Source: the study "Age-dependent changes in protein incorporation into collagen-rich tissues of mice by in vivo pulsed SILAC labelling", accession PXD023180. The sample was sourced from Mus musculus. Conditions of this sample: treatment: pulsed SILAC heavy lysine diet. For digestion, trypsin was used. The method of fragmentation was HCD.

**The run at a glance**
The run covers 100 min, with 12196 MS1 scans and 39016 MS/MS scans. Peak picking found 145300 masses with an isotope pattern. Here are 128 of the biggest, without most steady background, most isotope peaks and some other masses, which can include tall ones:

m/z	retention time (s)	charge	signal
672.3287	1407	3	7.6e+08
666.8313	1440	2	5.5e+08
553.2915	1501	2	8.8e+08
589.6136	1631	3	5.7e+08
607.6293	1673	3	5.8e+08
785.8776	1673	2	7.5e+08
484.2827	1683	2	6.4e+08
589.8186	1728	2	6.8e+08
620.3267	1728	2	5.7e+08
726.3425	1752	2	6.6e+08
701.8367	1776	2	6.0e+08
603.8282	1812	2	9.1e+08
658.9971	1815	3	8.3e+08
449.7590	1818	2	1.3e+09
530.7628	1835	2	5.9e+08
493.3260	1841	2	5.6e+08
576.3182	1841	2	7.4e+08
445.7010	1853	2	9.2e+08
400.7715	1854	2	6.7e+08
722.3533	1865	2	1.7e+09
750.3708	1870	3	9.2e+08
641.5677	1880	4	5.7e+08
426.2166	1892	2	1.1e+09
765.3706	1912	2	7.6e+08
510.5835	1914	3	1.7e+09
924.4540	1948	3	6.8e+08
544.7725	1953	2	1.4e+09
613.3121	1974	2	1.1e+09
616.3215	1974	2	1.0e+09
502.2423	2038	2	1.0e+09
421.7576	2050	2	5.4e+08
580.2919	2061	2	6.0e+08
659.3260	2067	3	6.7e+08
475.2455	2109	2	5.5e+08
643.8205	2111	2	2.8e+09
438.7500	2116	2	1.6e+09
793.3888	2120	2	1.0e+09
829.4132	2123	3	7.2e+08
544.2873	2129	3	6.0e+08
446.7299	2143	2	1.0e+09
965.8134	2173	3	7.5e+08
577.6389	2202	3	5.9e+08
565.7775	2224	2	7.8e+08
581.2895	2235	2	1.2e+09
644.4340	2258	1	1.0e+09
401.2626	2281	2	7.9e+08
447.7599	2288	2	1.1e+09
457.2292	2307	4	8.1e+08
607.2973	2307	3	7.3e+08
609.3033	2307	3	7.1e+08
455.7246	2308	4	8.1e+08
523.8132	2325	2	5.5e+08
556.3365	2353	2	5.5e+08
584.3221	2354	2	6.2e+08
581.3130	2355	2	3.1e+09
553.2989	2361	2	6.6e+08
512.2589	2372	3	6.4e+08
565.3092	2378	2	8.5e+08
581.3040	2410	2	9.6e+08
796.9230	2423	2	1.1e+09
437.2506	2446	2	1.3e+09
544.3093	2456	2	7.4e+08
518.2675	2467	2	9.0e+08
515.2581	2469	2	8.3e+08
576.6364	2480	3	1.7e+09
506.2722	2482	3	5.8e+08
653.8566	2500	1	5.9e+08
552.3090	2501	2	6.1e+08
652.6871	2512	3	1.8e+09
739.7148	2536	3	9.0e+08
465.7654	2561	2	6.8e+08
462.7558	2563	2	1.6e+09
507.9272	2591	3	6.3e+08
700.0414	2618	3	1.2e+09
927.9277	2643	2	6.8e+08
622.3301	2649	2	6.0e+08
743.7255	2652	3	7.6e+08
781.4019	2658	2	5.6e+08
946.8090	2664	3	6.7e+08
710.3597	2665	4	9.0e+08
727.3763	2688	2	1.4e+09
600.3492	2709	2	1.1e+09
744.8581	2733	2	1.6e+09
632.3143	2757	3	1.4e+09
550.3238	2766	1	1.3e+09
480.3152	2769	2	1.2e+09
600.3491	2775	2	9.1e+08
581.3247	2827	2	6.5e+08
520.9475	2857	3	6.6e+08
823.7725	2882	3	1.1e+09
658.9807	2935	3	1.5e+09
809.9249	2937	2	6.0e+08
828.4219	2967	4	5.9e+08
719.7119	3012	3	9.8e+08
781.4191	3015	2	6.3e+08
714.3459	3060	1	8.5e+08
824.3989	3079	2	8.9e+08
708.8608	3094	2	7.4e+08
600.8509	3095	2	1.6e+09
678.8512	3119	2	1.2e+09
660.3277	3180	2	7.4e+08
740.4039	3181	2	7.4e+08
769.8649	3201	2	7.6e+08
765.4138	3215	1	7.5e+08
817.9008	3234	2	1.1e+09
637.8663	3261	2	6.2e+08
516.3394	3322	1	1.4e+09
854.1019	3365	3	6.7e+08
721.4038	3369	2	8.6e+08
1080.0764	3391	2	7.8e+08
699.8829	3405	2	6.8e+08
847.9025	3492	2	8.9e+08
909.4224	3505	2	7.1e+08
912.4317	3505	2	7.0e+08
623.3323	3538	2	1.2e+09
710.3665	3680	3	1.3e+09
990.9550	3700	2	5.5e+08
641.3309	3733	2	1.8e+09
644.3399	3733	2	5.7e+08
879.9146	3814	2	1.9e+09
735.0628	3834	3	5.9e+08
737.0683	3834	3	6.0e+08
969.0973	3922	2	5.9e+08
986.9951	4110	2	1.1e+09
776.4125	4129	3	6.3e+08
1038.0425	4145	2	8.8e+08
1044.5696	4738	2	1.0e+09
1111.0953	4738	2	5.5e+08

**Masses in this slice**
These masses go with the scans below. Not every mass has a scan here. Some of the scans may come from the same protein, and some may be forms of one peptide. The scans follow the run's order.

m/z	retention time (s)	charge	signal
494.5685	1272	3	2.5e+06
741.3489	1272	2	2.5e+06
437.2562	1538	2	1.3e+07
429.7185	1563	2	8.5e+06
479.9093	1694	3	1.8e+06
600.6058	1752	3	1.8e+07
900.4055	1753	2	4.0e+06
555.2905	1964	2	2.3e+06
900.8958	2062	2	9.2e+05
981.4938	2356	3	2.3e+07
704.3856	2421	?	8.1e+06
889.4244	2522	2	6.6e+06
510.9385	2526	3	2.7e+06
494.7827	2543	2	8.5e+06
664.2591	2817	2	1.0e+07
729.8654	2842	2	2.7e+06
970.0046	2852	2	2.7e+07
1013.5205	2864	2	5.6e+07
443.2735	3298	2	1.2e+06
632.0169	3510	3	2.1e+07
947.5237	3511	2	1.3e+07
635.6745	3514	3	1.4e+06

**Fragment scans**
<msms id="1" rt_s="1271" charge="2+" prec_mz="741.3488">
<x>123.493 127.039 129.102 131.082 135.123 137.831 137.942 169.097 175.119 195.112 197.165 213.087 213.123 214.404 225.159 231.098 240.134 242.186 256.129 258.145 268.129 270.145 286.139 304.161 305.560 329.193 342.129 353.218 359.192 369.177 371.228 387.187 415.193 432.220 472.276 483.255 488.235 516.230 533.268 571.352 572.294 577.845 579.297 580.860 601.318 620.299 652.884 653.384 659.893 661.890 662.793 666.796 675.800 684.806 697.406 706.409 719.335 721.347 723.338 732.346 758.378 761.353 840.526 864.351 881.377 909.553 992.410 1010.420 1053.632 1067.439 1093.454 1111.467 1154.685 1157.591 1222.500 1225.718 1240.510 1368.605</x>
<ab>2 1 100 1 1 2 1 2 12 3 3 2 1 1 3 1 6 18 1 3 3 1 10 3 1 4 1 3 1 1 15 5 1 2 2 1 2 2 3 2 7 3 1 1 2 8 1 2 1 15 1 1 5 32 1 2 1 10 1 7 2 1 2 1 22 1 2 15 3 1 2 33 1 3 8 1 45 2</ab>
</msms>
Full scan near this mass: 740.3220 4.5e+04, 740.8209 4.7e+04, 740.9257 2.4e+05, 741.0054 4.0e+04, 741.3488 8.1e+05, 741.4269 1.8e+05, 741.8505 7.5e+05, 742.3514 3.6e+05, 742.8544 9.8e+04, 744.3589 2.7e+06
Putative peptide: IKETEC[Carbamidomethyl]TSTQER - secure, 99%
Source protein: Neutrophilic granule protein (Ngp, O08692)
Interpreted peaks: 175.119 (y1) | 213.087 (int ET-H2O) | 225.159 (b2-NH3) | 231.098 (int ET) | 240.134 (int KE-H2O) | 242.186 (b2) | 258.145 (int KE) | 304.161 (y2) | 353.218 (b3-H2O) | 359.192 (int KET) | 371.228 (b3) | 415.193 (y3-NH3) | 432.220 (y3) | 472.276 (b4) | 488.235 (int KETE) | 533.268 (y4) | 601.318 (b5) | 620.299 (y5) | 675.800 (y11-H2O 2+) | 684.806 (y11 2+) | 721.347 (y6) | 732.346 (precursor-H2O 2+) | 761.353 (b6) | 864.351 (y7-NH3) | 881.377 (y7) | 992.410 (y8-H2O) | 1010.420 (y8) | 1093.454 (y9-H2O) | 1111.467 (y9) | 1222.500 (y10-H2O) | 1240.510 (y10) | 1368.605 (y11)

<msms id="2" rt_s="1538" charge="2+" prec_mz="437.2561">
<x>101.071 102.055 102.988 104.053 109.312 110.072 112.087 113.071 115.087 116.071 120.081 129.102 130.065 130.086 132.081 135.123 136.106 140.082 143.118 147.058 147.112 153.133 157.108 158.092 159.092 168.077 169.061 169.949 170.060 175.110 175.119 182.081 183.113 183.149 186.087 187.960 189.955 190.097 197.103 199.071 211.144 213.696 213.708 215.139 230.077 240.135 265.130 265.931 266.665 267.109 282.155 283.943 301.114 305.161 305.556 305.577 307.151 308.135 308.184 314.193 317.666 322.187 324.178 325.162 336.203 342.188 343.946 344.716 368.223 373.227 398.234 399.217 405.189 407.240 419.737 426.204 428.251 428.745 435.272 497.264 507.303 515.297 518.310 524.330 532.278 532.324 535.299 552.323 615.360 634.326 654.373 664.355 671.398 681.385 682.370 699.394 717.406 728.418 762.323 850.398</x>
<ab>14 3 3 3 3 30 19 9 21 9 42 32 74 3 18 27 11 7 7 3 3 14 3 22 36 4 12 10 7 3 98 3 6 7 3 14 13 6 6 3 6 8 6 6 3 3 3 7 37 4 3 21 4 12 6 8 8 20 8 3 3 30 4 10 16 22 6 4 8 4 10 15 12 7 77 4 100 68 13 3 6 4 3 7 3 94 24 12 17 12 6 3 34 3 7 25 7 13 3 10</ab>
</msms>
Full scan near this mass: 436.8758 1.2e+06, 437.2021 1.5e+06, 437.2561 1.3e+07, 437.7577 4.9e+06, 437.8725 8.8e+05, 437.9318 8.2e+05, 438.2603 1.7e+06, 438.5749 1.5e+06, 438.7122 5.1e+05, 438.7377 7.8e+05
Putative peptide: QGRPLFR - secure, 99%
Source protein: Neutrophilic granule protein (Ngp, O08692)
Interpreted peaks: 101.071 (a1) | 112.087 (immonium R-NH3) | 120.081 (immonium F) | 157.108 (y1-H2O) | 158.092 (a2) | 168.077 (b2-H2O) | 169.061 (b2-NH3) | 175.119 (y1) | 183.149 (int PL-CO) | 186.087 (b2) | 211.144 (int PL) | 266.665 (y4 2+) | 305.161 (y2-NH3) | 314.193 (a3) | 322.187 (y2) | 324.178 (b3-H2O) | 325.162 (b3-NH3) | 336.203 (y5-NH3 2+) | 342.188 (b3) | 344.716 (y5 2+) | 373.227 (y6 2+) | 428.251 (precursor-H2O 2+) | 428.745 (precursor-NH3 2+) | 435.272 (y3) | 515.297 (y4-NH3) | 524.330 (a5) | 532.324 (y4) | 535.299 (b5-NH3) | 552.323 (b5) | 671.398 (y5-NH3) | 681.385 (b6-H2O) | 682.370 (b6-NH3) | 699.394 (b6) | 728.418 (y6-NH3)

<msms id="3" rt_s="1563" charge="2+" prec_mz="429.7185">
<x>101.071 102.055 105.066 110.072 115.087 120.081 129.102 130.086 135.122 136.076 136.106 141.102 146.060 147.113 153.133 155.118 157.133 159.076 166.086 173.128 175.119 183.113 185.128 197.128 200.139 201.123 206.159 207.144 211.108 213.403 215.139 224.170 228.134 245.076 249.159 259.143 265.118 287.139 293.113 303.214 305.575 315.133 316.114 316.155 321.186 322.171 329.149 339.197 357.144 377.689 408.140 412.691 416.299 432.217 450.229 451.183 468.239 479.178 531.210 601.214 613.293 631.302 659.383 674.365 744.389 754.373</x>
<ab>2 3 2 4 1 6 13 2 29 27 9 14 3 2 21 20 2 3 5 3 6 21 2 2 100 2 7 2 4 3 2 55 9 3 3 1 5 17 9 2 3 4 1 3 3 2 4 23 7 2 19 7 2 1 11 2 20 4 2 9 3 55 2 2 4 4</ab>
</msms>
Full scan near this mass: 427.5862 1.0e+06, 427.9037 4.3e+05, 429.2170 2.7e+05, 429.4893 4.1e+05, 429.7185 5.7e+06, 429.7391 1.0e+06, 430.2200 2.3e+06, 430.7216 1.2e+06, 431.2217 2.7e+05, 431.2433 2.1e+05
Putative peptide: NIYEDAK[Label:13C(6)] - secure, 99%
Source protein: Neutrophilic granule protein (Ngp, O08692)
Interpreted peaks: 102.055 (immonium E) | 135.122 (y1-H2O) | 136.076 (immonium Y) | 136.106 (y1-NH3) | 153.133 (y1) | 200.139 (a2) | 206.159 (y2-H2O) | 207.144 (y2-NH3) | 211.108 (b2-NH3) | 224.170 (y2) | 228.134 (b2) | 245.076 (int ED) | 265.118 (int YE-CO) | 293.113 (int YE) | 316.114 (int EDA) | 316.155 (y5 2+) | 321.186 (y3-H2O) | 322.171 (y3-NH3) | 339.197 (y3) | 408.140 (int YED) | 450.229 (y4-H2O) | 468.239 (y4) | 479.178 (int YEDA) | 613.293 (y5-H2O) | 631.302 (y5) | 744.389 (y6)

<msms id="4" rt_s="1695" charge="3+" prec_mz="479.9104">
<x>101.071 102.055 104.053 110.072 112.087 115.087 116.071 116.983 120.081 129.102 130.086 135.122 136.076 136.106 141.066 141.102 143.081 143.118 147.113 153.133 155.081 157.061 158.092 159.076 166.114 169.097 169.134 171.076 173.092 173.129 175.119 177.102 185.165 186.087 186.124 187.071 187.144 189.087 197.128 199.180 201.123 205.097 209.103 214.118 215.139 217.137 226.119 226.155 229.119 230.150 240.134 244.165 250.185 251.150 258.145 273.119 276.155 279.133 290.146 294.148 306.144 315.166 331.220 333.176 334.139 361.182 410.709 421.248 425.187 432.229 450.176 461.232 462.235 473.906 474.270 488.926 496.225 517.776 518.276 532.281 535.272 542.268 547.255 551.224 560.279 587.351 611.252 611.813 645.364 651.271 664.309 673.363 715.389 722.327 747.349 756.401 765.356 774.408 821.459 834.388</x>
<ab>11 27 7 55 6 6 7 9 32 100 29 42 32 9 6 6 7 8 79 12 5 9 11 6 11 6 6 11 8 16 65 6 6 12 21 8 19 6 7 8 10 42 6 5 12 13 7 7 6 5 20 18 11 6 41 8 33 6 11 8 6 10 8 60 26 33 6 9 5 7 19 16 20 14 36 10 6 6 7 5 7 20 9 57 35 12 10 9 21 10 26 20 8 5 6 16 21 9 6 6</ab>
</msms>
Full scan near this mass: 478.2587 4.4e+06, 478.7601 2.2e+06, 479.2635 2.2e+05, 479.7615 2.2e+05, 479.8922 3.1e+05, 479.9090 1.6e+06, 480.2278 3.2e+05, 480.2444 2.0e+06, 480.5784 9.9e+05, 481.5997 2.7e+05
Putative peptide: RQSTSLTLTC[Carbamidomethyl]DR - secure, 99%
Source protein: Neutrophilic granule protein (Ngp, O08692)
Interpreted peaks: 101.071 (immonium Q) | 112.087 (immonium R-NH3) | 158.092 (y1-NH3) | 175.119 (y1) | 273.119 (y2-NH3) | 290.146 (y2) | 450.176 (y3) | 473.906 (precursor-H2O 3+) | 532.281 (a5) | 542.268 (b5-H2O) | 551.224 (y4) | 560.279 (b5) | 645.364 (a6) | 664.309 (y5) | 673.363 (b6) | 747.349 (y6-H2O) | 756.401 (b7-H2O) | 765.356 (y6) | 774.408 (b7)

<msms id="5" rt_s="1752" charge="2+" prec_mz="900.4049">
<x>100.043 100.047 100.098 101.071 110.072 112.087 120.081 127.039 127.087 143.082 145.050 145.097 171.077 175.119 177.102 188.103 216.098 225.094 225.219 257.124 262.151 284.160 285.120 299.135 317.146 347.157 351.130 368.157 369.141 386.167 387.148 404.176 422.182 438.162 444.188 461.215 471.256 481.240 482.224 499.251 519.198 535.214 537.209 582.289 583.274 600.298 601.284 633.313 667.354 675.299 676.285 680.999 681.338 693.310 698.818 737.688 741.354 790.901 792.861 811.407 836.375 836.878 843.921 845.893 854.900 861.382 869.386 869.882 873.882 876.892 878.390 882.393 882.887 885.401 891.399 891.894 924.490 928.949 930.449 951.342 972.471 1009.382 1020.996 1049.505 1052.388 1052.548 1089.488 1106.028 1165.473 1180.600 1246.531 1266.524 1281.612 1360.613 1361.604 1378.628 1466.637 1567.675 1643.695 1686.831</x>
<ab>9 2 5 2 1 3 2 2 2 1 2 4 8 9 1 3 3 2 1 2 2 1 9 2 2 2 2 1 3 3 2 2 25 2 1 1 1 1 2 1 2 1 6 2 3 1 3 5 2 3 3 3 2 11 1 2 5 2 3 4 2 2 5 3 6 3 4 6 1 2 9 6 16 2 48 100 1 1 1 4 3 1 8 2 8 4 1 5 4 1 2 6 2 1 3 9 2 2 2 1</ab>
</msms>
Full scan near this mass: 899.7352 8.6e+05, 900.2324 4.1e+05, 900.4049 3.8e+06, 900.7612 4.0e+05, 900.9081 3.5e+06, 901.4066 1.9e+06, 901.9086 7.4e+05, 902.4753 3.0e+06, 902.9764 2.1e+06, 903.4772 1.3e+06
Putative peptide: QSTSLTLTC[Carbamidomethyl]DRDC[Carbamidomethyl]SR - secure, 99%
Source protein: Neutrophilic granule protein (Ngp, O08692)
Interpreted peaks: 101.071 (a1) | 112.087 (immonium R-NH3) | 175.119 (y1) | 188.103 (a2) | 216.098 (b2) | 262.151 (y2) | 299.135 (b3-H2O) | 317.146 (b3) | 386.167 (b4-H2O) | 387.148 (b4-NH3) | 404.176 (b4) | 422.182 (y3) | 499.251 (b5-H2O) | 519.198 (y4-H2O) | 535.214 (y8 2+) | 537.209 (y4) | 600.298 (b6-H2O) | 601.284 (b6-NH3) | 675.299 (y5-H2O) | 676.285 (y5-NH3) | 693.310 (y5) | 698.818 (y11 2+) | 792.861 (y13 2+) | 836.375 (y14 2+) | 836.878 (y14 2+ M+1) | 891.399 (precursor-H2O 2+) | 891.894 (precursor-NH3 2+) | 951.342 (y7-NH3) | 1052.388 (y8-NH3) | 1089.488 (b10-H2O) | 1165.473 (y9-NH3) | 1266.524 (y10-NH3) | 1360.613 (b12-H2O) | 1361.604 (b12-NH3) | 1378.628 (b12) | 1466.637 (y12-NH3) | 1567.675 (y13-NH3)

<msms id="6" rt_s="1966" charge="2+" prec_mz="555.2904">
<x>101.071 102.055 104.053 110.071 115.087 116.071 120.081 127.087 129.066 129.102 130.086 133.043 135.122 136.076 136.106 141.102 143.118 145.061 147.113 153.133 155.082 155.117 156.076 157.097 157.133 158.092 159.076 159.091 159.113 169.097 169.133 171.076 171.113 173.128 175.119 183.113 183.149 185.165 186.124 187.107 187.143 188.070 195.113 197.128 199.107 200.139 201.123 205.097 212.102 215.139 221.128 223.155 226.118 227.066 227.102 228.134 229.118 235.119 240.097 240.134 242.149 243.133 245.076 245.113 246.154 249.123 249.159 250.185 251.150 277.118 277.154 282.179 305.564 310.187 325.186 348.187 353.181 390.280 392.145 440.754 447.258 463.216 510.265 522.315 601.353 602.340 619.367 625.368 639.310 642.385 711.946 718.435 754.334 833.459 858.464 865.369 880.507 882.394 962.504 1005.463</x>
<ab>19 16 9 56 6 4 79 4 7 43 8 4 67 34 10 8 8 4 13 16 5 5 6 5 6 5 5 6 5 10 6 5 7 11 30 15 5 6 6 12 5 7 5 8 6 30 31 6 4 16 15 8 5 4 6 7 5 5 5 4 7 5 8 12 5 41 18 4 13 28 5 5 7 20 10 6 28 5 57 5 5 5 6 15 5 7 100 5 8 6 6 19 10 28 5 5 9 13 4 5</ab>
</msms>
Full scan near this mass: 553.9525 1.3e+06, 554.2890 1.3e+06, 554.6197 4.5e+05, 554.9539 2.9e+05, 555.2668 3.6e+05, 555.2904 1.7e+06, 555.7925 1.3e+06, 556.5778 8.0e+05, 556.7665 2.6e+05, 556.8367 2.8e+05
Putative peptide: FEDVPPHIR - secure, 99%
Source protein: Neutrophilic granule protein (Ngp, O08692)
Interpreted peaks: 102.055 (immonium E) | 110.071 (immonium H) | 120.081 (immonium F) | 158.092 (y1-NH3) | 175.119 (y1) | 249.123 (a2) | 277.118 (b2) | 310.187 (y5 2+) | 392.145 (b3) | 522.315 (y4) | 602.340 (y5-NH3) | 619.367 (y5) | 718.435 (y6) | 833.459 (y7) | 962.504 (y8)

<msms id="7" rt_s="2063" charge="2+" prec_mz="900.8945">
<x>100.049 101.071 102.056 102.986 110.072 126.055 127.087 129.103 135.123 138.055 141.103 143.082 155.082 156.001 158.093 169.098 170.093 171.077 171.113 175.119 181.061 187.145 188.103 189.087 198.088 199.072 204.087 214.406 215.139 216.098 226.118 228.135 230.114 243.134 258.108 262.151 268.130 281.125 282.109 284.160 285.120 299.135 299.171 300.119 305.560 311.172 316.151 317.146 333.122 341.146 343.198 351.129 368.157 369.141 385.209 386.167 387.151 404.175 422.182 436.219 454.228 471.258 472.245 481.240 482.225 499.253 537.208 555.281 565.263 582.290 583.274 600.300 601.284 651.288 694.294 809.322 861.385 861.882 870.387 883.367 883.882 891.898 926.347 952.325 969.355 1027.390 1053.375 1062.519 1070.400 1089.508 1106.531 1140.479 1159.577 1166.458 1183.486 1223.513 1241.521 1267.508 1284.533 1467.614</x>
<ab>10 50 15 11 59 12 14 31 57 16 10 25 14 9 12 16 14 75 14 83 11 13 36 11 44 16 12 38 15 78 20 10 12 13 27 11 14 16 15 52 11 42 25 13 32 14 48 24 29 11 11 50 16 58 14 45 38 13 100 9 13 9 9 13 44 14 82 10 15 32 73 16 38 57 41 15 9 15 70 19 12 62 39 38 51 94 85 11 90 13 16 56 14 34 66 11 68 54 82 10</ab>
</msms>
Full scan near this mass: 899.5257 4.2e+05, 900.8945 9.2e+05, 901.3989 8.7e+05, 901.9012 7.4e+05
Relative to scan 5, this peptide measures about 0.98 Da heavier. The peaks in common include scan 5's b2, b3, b4, y1, y2, y3 and y4. Moved by the same mass: that scan's y5 to 694.294.
Putative peptide: QSTSLTLTC[Carbamidomethyl]DR[Deamidated]DC[Carbamidomethyl]SR - probable, 90%
Source protein: Neutrophilic granule protein (Ngp, O08692)
Interpreted peaks: 101.071 (a1) | 158.093 (y1-NH3) | 171.077 (int ST-H2O) | 175.119 (y1) | 187.145 (int LT-CO) | 188.103 (a2) | 189.087 (int ST) | 198.088 (b2-H2O) | 199.072 (b2-NH3) | 215.139 (int LT) | 216.098 (b2) | 262.151 (y2) | 299.135 (b3-H2O) | 300.119 (b3-NH3) | 317.146 (b3) | 386.167 (b4-H2O) | 387.151 (b4-NH3) | 404.175 (b4) | 422.182 (y3) | 499.253 (b5-H2O) | 537.208 (y4) | 600.300 (b6-H2O) | 601.284 (b6-NH3) | 694.294 (y5) | 809.322 (y6) | 891.898 (precursor-H2O 2+) | 952.325 (y7-NH3) | 969.355 (y7) | 1053.375 (y8-NH3) | 1070.400 (y8) | 1166.458 (y9-NH3) | 1183.486 (y9) | 1267.508 (y10-NH3) | 1284.533 (y10) | 1467.614 (y12-NH3)

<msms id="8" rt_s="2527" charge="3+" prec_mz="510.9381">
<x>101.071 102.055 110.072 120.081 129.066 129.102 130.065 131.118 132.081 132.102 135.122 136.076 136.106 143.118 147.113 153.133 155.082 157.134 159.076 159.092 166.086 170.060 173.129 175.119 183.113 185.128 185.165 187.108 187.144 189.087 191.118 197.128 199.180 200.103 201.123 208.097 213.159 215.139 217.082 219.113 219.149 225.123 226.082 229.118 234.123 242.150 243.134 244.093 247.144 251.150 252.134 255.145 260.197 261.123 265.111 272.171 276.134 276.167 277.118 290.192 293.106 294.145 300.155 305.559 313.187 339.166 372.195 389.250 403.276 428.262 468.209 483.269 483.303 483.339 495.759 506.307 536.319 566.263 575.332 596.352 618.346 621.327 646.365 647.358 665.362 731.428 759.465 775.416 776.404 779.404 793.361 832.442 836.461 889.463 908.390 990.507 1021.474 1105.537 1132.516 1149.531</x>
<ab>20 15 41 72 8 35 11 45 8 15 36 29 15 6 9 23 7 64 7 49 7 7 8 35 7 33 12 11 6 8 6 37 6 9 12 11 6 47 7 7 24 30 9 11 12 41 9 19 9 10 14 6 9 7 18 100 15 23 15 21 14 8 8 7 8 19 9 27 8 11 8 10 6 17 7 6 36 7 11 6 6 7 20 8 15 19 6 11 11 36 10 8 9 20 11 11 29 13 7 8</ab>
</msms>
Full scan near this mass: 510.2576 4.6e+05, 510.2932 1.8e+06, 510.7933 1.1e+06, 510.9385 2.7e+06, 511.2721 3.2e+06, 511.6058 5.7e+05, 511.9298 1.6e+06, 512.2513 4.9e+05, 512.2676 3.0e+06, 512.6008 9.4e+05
Putative peptide: LQALDTGWNELHK[Label:13C(6)] - secure, 99%
Source protein: Spectrin beta chain, non-erythrocytic 1 (Sptbn1, Q62261)
Interpreted peaks: 101.071 (immonium Q) | 102.055 (immonium E) | 110.072 (immonium H) | 135.122 (y1-H2O) | 136.106 (y1-NH3) | 153.133 (y1) | 159.092 (immonium W) | 225.123 (b2-NH3) | 242.150 (b2) | 290.192 (y2) | 313.187 (b3) | 403.276 (y3) | 495.759 (y8 2+) | 646.365 (y5) | 832.442 (y6) | 889.463 (y7) | 990.507 (y8) | 1105.537 (y9)

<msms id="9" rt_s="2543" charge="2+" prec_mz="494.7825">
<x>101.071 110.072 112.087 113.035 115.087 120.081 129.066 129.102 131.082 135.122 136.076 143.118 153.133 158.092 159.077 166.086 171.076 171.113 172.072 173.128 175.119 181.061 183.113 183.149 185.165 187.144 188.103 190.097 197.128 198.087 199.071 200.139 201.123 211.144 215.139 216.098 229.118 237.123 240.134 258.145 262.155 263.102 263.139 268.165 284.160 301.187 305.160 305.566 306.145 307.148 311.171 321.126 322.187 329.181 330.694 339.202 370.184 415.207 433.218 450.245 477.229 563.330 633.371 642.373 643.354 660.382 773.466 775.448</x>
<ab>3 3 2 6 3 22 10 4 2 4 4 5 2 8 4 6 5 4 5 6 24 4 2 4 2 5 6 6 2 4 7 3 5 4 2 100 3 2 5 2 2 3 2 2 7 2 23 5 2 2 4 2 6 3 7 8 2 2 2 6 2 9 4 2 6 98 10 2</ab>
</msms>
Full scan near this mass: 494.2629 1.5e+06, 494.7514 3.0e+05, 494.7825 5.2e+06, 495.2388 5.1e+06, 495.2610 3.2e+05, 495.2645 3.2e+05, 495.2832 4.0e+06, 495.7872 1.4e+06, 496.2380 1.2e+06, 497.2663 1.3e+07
Putative peptide: TNIPLQFR - secure, 99%
Source protein: Neutrophilic granule protein (Ngp, O08692)
Interpreted peaks: 101.071 (immonium Q) | 112.087 (immonium R-NH3) | 120.081 (immonium F) | 158.092 (y1-NH3) | 175.119 (y1) | 183.149 (int IP-CO) | 188.103 (a2) | 198.087 (b2-H2O) | 199.071 (b2-NH3) | 211.144 (int IP) | 216.098 (b2) | 301.187 (a3) | 305.160 (y2-NH3) | 311.171 (b3-H2O) | 322.187 (y2) | 329.181 (b3) | 330.694 (y5 2+) | 339.202 (int PLQ) | 433.218 (y3-NH3) | 450.245 (y3) | 563.330 (y4) | 643.354 (y5-NH3) | 660.382 (y5) | 773.466 (y6)

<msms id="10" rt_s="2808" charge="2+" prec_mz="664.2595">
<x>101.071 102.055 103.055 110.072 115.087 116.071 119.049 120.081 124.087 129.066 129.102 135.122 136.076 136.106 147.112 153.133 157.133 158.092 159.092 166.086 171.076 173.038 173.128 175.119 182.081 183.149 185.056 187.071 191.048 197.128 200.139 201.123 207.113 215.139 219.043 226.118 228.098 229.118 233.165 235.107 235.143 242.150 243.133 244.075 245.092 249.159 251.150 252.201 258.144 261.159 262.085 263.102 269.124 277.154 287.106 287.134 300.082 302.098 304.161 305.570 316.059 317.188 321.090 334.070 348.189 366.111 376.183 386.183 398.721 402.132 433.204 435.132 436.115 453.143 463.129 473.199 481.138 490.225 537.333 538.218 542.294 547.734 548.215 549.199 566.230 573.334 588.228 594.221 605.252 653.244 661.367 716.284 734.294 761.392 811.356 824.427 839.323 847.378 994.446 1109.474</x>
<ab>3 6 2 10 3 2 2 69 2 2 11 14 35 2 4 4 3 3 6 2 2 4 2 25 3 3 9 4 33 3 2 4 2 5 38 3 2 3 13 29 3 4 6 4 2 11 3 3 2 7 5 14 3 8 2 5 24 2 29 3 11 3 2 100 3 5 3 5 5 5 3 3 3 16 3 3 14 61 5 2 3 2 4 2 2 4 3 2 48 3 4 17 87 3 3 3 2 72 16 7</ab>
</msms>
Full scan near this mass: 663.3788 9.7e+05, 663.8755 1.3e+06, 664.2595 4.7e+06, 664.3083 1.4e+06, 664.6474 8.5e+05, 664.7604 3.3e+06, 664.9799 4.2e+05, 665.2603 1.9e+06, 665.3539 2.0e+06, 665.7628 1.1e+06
Putative peptide: DCDFLEDGEER - secure, 99%
Source protein: Neutrophilic granule protein (Ngp, O08692)
Interpreted peaks: 102.055 (immonium E) | 120.081 (immonium F) | 158.092 (y1-NH3) | 175.119 (y1) | 187.071 (int GE) | 191.048 (a2) | 215.139 (int LE-CO) | 219.043 (b2) | 233.165 (int FL-CO) | 235.107 (int DF-CO) | 243.133 (int LE) | 261.159 (int FL) | 263.102 (int DF) | 287.134 (y2-NH3) | 302.098 (int EDG) | 304.161 (y2) | 316.059 (b3-H2O) | 334.070 (b3) | 366.111 (int CDF) | 433.204 (y3) | 453.143 (a4) | 463.129 (b4-H2O) | 473.199 (y4-NH3) | 481.138 (b4) | 490.225 (y4) | 566.230 (a5) | 588.228 (y5-NH3) | 594.221 (b5) | 605.252 (y5) | 716.284 (y6-H2O) | 734.294 (y6) | 847.378 (y7) | 994.446 (y8) | 1109.474 (y9)

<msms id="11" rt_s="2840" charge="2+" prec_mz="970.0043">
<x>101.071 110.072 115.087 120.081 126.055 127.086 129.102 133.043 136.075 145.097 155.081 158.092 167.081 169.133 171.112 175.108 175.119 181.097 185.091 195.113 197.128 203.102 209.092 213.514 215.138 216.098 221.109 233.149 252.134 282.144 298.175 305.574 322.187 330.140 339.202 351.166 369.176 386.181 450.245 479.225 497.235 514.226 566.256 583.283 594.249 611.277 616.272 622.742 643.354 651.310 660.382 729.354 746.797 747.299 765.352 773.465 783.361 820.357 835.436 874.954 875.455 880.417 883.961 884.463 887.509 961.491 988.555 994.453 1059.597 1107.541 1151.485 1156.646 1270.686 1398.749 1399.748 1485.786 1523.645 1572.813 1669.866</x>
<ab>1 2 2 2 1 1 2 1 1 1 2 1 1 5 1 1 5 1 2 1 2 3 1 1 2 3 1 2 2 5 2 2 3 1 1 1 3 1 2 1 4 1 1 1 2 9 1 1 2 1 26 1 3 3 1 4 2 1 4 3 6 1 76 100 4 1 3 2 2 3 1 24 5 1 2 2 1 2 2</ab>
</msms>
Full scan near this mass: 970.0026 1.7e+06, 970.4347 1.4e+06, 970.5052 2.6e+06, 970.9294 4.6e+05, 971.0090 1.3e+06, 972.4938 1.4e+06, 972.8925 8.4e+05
Against scan 9, this peptide measures about 950.44 Da heavier. Shared peaks include scan 9's y1, y2, y3, y5 and y6.
Putative peptide: ATPPSSQNPATNIPLQFR - secure, 99%
Source protein: Neutrophilic granule protein (Ngp, O08692)
Interpreted peaks: 101.071 (immonium Q) | 120.081 (immonium F) | 145.097 (a2) | 155.081 (b2-H2O) | 158.092 (y1-NH3) | 167.081 (int PS-H2O) | 175.119 (y1) | 185.091 (int PS) | 195.113 (int PP) | 216.098 (int SQ) | 252.134 (b3-H2O) | 282.144 (int PPS) | 322.187 (y2) | 330.140 (int SQN) | 339.202 (int PLQ) | 369.176 (int PPSS) | 450.245 (y3) | 497.235 (int PPSSQ) | 514.226 (int PSSQN) | 611.277 (int PPSSQN) | 643.354 (y5-NH3) | 651.310 (b7-H2O) | 660.382 (y5) | 765.352 (b8-H2O) | 773.465 (y6) | 783.361 (b8) | 835.436 (y15 2+) | 874.954 (y16-H2O 2+) | 875.455 (y16-NH3 2+) | 880.417 (b9) | 883.961 (y16 2+) | 884.463 (y16 2+ M+1) | 887.509 (y7) | 961.491 (precursor-NH3 2+) | 988.555 (y8) | 1059.597 (y9) | 1156.646 (y10) | 1270.686 (y11) | 1398.749 (y12) | 1399.748 (y12 M+1) | 1485.786 (y13) | 1572.813 (y14) | 1669.866 (y15)

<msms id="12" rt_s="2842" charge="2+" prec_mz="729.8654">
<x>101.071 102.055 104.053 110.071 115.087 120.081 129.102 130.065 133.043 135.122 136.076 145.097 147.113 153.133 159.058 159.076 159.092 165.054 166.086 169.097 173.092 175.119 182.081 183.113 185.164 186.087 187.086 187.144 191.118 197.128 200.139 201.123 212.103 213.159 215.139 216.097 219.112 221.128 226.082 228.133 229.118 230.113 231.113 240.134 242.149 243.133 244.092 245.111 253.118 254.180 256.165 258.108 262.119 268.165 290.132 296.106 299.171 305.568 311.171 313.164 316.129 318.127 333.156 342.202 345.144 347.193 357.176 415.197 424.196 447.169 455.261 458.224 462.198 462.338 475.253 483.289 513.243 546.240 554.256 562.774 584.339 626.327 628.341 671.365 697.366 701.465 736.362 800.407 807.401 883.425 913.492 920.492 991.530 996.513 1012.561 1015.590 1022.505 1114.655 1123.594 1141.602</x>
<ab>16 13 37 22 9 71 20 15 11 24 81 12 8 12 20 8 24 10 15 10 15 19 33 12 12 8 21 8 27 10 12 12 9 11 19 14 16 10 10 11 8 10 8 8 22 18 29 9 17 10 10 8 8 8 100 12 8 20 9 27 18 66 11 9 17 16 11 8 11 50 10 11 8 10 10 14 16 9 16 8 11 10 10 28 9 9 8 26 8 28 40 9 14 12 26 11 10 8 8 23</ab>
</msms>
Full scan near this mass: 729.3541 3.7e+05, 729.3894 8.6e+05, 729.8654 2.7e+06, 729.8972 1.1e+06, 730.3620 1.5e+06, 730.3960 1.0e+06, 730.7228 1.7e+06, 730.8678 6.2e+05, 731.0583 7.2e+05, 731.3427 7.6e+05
Putative peptide: MWEVLESTTQTK[Label:13C(6)] - secure, 99%
Source protein: Spectrin beta chain, non-erythrocytic 1 (Sptbn1, Q62261)
Interpreted peaks: 101.071 (immonium Q) | 102.055 (immonium E) | 104.053 (immonium M) | 135.122 (y1-H2O) | 153.133 (y1) | 159.092 (immonium W) | 254.180 (y2) | 290.132 (a2) | 318.127 (b2) | 342.202 (int EVL) | 415.197 (int WEV) | 447.169 (b3) | 483.289 (y4) | 546.240 (b4) | 584.339 (y5) | 671.365 (y6) | 800.407 (y7) | 913.492 (y8) | 1012.561 (y9) | 1123.594 (y10-H2O) | 1141.602 (y10)

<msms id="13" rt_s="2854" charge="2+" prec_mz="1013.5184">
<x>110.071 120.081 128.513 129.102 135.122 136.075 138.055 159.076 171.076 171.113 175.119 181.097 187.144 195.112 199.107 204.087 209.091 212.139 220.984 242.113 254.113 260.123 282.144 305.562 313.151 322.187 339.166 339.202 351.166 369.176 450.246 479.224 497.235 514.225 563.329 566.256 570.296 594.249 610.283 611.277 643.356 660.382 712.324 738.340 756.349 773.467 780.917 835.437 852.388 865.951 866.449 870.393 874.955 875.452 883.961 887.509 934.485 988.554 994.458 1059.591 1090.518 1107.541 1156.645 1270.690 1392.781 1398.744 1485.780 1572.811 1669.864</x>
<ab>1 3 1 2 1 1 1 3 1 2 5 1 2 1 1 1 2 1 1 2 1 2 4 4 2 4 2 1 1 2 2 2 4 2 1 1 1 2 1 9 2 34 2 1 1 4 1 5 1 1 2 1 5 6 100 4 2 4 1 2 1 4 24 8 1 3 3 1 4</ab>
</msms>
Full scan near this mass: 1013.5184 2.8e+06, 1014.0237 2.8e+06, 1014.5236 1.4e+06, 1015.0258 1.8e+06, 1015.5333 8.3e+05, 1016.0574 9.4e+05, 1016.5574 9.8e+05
Relative to scan 11, the neutral mass is about 87.03 Da heavier. Shared peaks include that scan's y10, y11, y12, y13, y14, y15, y15 2+ and y16 2+. Shifted by that mass: that scan's b8 to 870.393 (b9 here).
Putative peptide: SATPPSSQNPATNIPLQFR - secure, 99%
Source protein: Neutrophilic granule protein (Ngp, O08692)
Interpreted peaks: 120.081 (immonium F) | 159.076 (b2) | 171.113 (int TP-CO) | 175.119 (y1) | 181.097 (int TP-H2O) | 195.112 (int PP) | 199.107 (int TP) | 242.113 (b3-H2O) | 260.123 (b3) | 282.144 (int PPS) | 322.187 (y2) | 339.166 (b4-H2O) | 339.202 (int PLQ) | 369.176 (int PPSS) | 450.246 (y3) | 497.235 (int PPSSQ) | 514.225 (int PSSQN) | 563.329 (y4) | 610.283 (b7-H2O) | 611.277 (int PPSSQN) | 643.356 (y5-NH3) | 660.382 (y5) | 738.340 (b8-H2O) | 756.349 (b8) | 773.467 (y6) | 835.437 (y15 2+) | 852.388 (b9-H2O) | 870.393 (b9) | 874.955 (y16-H2O 2+) | 875.452 (y16-NH3 2+) | 883.961 (y16 2+) | 887.509 (y7) | 934.485 (y17 2+) | 988.554 (y8) | 1059.591 (y9) | 1156.645 (y10) | 1270.690 (y11) | 1398.744 (y12) | 1485.780 (y13) | 1572.811 (y14) | 1669.864 (y15)

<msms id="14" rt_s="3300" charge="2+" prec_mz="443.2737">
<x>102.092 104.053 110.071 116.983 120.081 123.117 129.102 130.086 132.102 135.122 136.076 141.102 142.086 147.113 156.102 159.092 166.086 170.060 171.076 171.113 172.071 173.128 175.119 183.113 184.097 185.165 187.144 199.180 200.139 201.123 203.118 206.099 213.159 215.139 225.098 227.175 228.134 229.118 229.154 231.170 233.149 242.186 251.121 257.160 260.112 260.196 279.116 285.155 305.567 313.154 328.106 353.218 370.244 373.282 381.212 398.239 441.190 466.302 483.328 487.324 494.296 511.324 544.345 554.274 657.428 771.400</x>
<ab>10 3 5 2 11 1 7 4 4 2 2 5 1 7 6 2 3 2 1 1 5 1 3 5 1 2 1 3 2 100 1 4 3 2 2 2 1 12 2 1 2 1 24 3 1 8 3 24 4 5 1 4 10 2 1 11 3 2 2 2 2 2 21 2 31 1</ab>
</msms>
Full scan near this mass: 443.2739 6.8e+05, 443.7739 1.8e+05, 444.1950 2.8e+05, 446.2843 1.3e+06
Putative peptide: DIIGNILK - secure, 99%
Source protein: Neutrophilic granule protein (Ngp, O08692)
Interpreted peaks: 129.102 (y1-H2O) | 130.086 (y1-NH3) | 147.113 (y1) | 171.113 (int IG) | 172.071 (int GN) | 199.180 (int II-CO) | 200.139 (int NI-CO) | 201.123 (a2) | 227.175 (int II) | 228.134 (int NI) | 229.118 (b2) | 242.186 (y2-H2O) | 260.196 (y2) | 285.155 (int IGN) | 373.282 (y3) | 381.212 (b4-H2O) | 398.239 (int IIGN) | 487.324 (y4) | 544.345 (y5) | 657.428 (y6)

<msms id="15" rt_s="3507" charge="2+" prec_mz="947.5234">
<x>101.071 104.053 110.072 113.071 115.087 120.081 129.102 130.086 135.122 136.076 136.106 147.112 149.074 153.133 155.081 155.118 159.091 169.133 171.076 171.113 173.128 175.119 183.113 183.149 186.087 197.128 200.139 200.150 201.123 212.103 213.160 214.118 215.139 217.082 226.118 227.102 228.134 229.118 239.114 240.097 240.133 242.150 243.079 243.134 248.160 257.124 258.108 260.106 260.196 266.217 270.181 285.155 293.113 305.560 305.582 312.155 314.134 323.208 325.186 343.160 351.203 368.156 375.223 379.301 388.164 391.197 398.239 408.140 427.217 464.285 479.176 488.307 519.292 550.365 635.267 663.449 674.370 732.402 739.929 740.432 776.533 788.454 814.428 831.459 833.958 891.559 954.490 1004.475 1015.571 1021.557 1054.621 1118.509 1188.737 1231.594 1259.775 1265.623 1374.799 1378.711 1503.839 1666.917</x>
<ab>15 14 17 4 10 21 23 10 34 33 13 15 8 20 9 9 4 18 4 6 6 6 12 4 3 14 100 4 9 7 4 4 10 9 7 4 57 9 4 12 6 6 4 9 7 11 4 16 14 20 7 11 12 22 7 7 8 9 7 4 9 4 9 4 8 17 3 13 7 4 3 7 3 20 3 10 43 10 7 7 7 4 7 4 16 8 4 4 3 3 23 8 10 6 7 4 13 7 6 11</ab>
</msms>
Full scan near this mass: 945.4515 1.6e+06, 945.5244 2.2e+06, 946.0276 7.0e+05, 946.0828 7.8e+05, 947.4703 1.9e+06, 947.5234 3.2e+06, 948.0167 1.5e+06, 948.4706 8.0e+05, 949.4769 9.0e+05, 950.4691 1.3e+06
Compared with scan 3, the neutral mass is about 1035.61 Da heavier. The peaks in common include that scan's b2 and y1. Moved by the same mass, divided by the ion's charge: that scan's y2 to 1259.775 (y11 here), y3 to 1374.799 (y12 here), y4 to 1503.839 (y13 here), y5 to 1666.917 (y14 here), y5 2+ to 833.958 (y14 2+ here).
Putative peptide: NIYEDAK[Label:13C(6)]YDIIGNILK[Label:13C(6)] - secure, 99%
Source protein: Neutrophilic granule protein (Ngp, O08692)
Interpreted peaks: 135.122 (y1-H2O) | 136.076 (immonium Y) | 136.106 (y1-NH3) | 153.133 (y1) | 200.139 (a2) | 228.134 (b2) | 266.217 (y2) | 285.155 (int IGN) | 379.301 (y3) | 391.197 (b3) | 398.239 (int IIGN) | 408.140 (int YED) | 479.176 (int YEDA) | 550.365 (y5) | 635.267 (b5) | 663.449 (y6) | 776.533 (y7) | 833.958 (y14 2+) | 891.559 (y8) | 1054.621 (y9) | 1118.509 (b9) | 1188.737 (y10) | 1231.594 (b10) | 1259.775 (y11) | 1374.799 (y12) | 1503.839 (y13) | 1666.917 (y14)

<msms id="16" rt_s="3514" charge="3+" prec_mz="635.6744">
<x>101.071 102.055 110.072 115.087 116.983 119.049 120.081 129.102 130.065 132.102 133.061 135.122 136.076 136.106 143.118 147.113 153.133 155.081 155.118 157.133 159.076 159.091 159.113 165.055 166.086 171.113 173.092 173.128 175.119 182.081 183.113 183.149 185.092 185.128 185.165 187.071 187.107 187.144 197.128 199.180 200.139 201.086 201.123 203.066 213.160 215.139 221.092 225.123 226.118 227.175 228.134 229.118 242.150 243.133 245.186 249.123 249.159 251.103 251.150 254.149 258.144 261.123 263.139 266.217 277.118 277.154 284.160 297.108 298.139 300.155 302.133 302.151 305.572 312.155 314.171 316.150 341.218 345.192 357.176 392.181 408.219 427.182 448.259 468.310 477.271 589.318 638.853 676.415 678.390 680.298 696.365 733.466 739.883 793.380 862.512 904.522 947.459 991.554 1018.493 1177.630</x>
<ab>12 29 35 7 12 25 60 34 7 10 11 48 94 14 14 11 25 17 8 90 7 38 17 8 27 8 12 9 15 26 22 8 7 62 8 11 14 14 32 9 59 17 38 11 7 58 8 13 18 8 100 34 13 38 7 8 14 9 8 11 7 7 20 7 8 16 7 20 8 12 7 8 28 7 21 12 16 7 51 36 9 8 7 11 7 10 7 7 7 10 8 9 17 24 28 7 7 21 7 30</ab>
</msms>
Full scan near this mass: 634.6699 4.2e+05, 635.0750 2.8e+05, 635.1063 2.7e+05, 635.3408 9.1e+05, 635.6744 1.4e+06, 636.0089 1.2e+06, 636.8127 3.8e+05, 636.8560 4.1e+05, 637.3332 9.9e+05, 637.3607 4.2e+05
Putative peptide: LAEISDVWEEMK[Label:13C(6)]TTLK[Label:13C(6)] - secure, 99%
Source protein: Spectrin beta chain, non-erythrocytic 1 (Sptbn1, Q62261)
Interpreted peaks: 102.055 (immonium E) | 135.122 (y1-H2O) | 136.106 (y1-NH3) | 153.133 (y1) | 157.133 (a2) | 159.091 (immonium W) | 185.128 (b2) | 266.217 (y2) | 298.139 (int ISD-H2O) | 302.133 (int SDV) | 314.171 (b3) | 316.150 (int ISD) | 468.310 (y4) | 589.318 (y9 2+) | 638.853 (y10 2+) | 696.365 (y11 2+) | 733.466 (y6) | 739.883 (y12 2+) | 862.512 (y7) | 991.554 (y8) | 1177.630 (y9)

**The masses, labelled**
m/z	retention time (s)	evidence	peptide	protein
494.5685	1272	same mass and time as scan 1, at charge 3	IKETEC[Carbamidomethyl]TSTQER	Ngp
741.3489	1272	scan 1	IKETEC[Carbamidomethyl]TSTQER	Ngp
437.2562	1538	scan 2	QGRPLFR	Ngp
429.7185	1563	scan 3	NIYEDAK[Label:13C(6)]	Ngp
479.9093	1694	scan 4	RQSTSLTLTC[Carbamidomethyl]DR	Ngp
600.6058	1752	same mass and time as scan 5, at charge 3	QSTSLTLTC[Carbamidomethyl]DRDC[Carbamidomethyl]SR	Ngp
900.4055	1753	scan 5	QSTSLTLTC[Carbamidomethyl]DRDC[Carbamidomethyl]SR	Ngp
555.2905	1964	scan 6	FEDVPPHIR	Ngp
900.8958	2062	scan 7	QSTSLTLTC[Carbamidomethyl]DR[Deamidated]DC[Carbamidomethyl]SR	Ngp
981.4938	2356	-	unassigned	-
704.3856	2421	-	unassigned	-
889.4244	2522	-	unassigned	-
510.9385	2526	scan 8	LQALDTGWNELHK[Label:13C(6)]	Sptbn1
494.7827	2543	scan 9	TNIPLQFR	Ngp
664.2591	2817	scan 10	DCDFLEDGEER	Ngp
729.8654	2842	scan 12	MWEVLESTTQTK[Label:13C(6)]	Sptbn1
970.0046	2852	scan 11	ATPPSSQNPATNIPLQFR	Ngp
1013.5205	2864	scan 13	SATPPSSQNPATNIPLQFR	Ngp
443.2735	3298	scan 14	DIIGNILK	Ngp
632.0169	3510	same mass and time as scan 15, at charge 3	NIYEDAK[Label:13C(6)]YDIIGNILK[Label:13C(6)]	Ngp
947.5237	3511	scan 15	NIYEDAK[Label:13C(6)]YDIIGNILK[Label:13C(6)]	Ngp
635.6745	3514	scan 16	LAEISDVWEEMK[Label:13C(6)]TTLK[Label:13C(6)]	Sptbn1

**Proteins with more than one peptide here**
- Scans 1, 2, 3, 4, 5, 6, 7, 9, 10, 11, 13, 14 and 15: 12 peptides of Neutrophilic granule protein (Ngp, O08692). These scans cover residues 43-49, 52-82, 86-96, 106-121 and 141-165 of its 167 residues.
- Scans 8, 12 and 16: 3 peptides of Spectrin beta chain, non-erythrocytic 1 (Sptbn1, Q62261). These scans cover residues 1037-1052, 1144-1156 and 1361-1372 of its 2363 residues.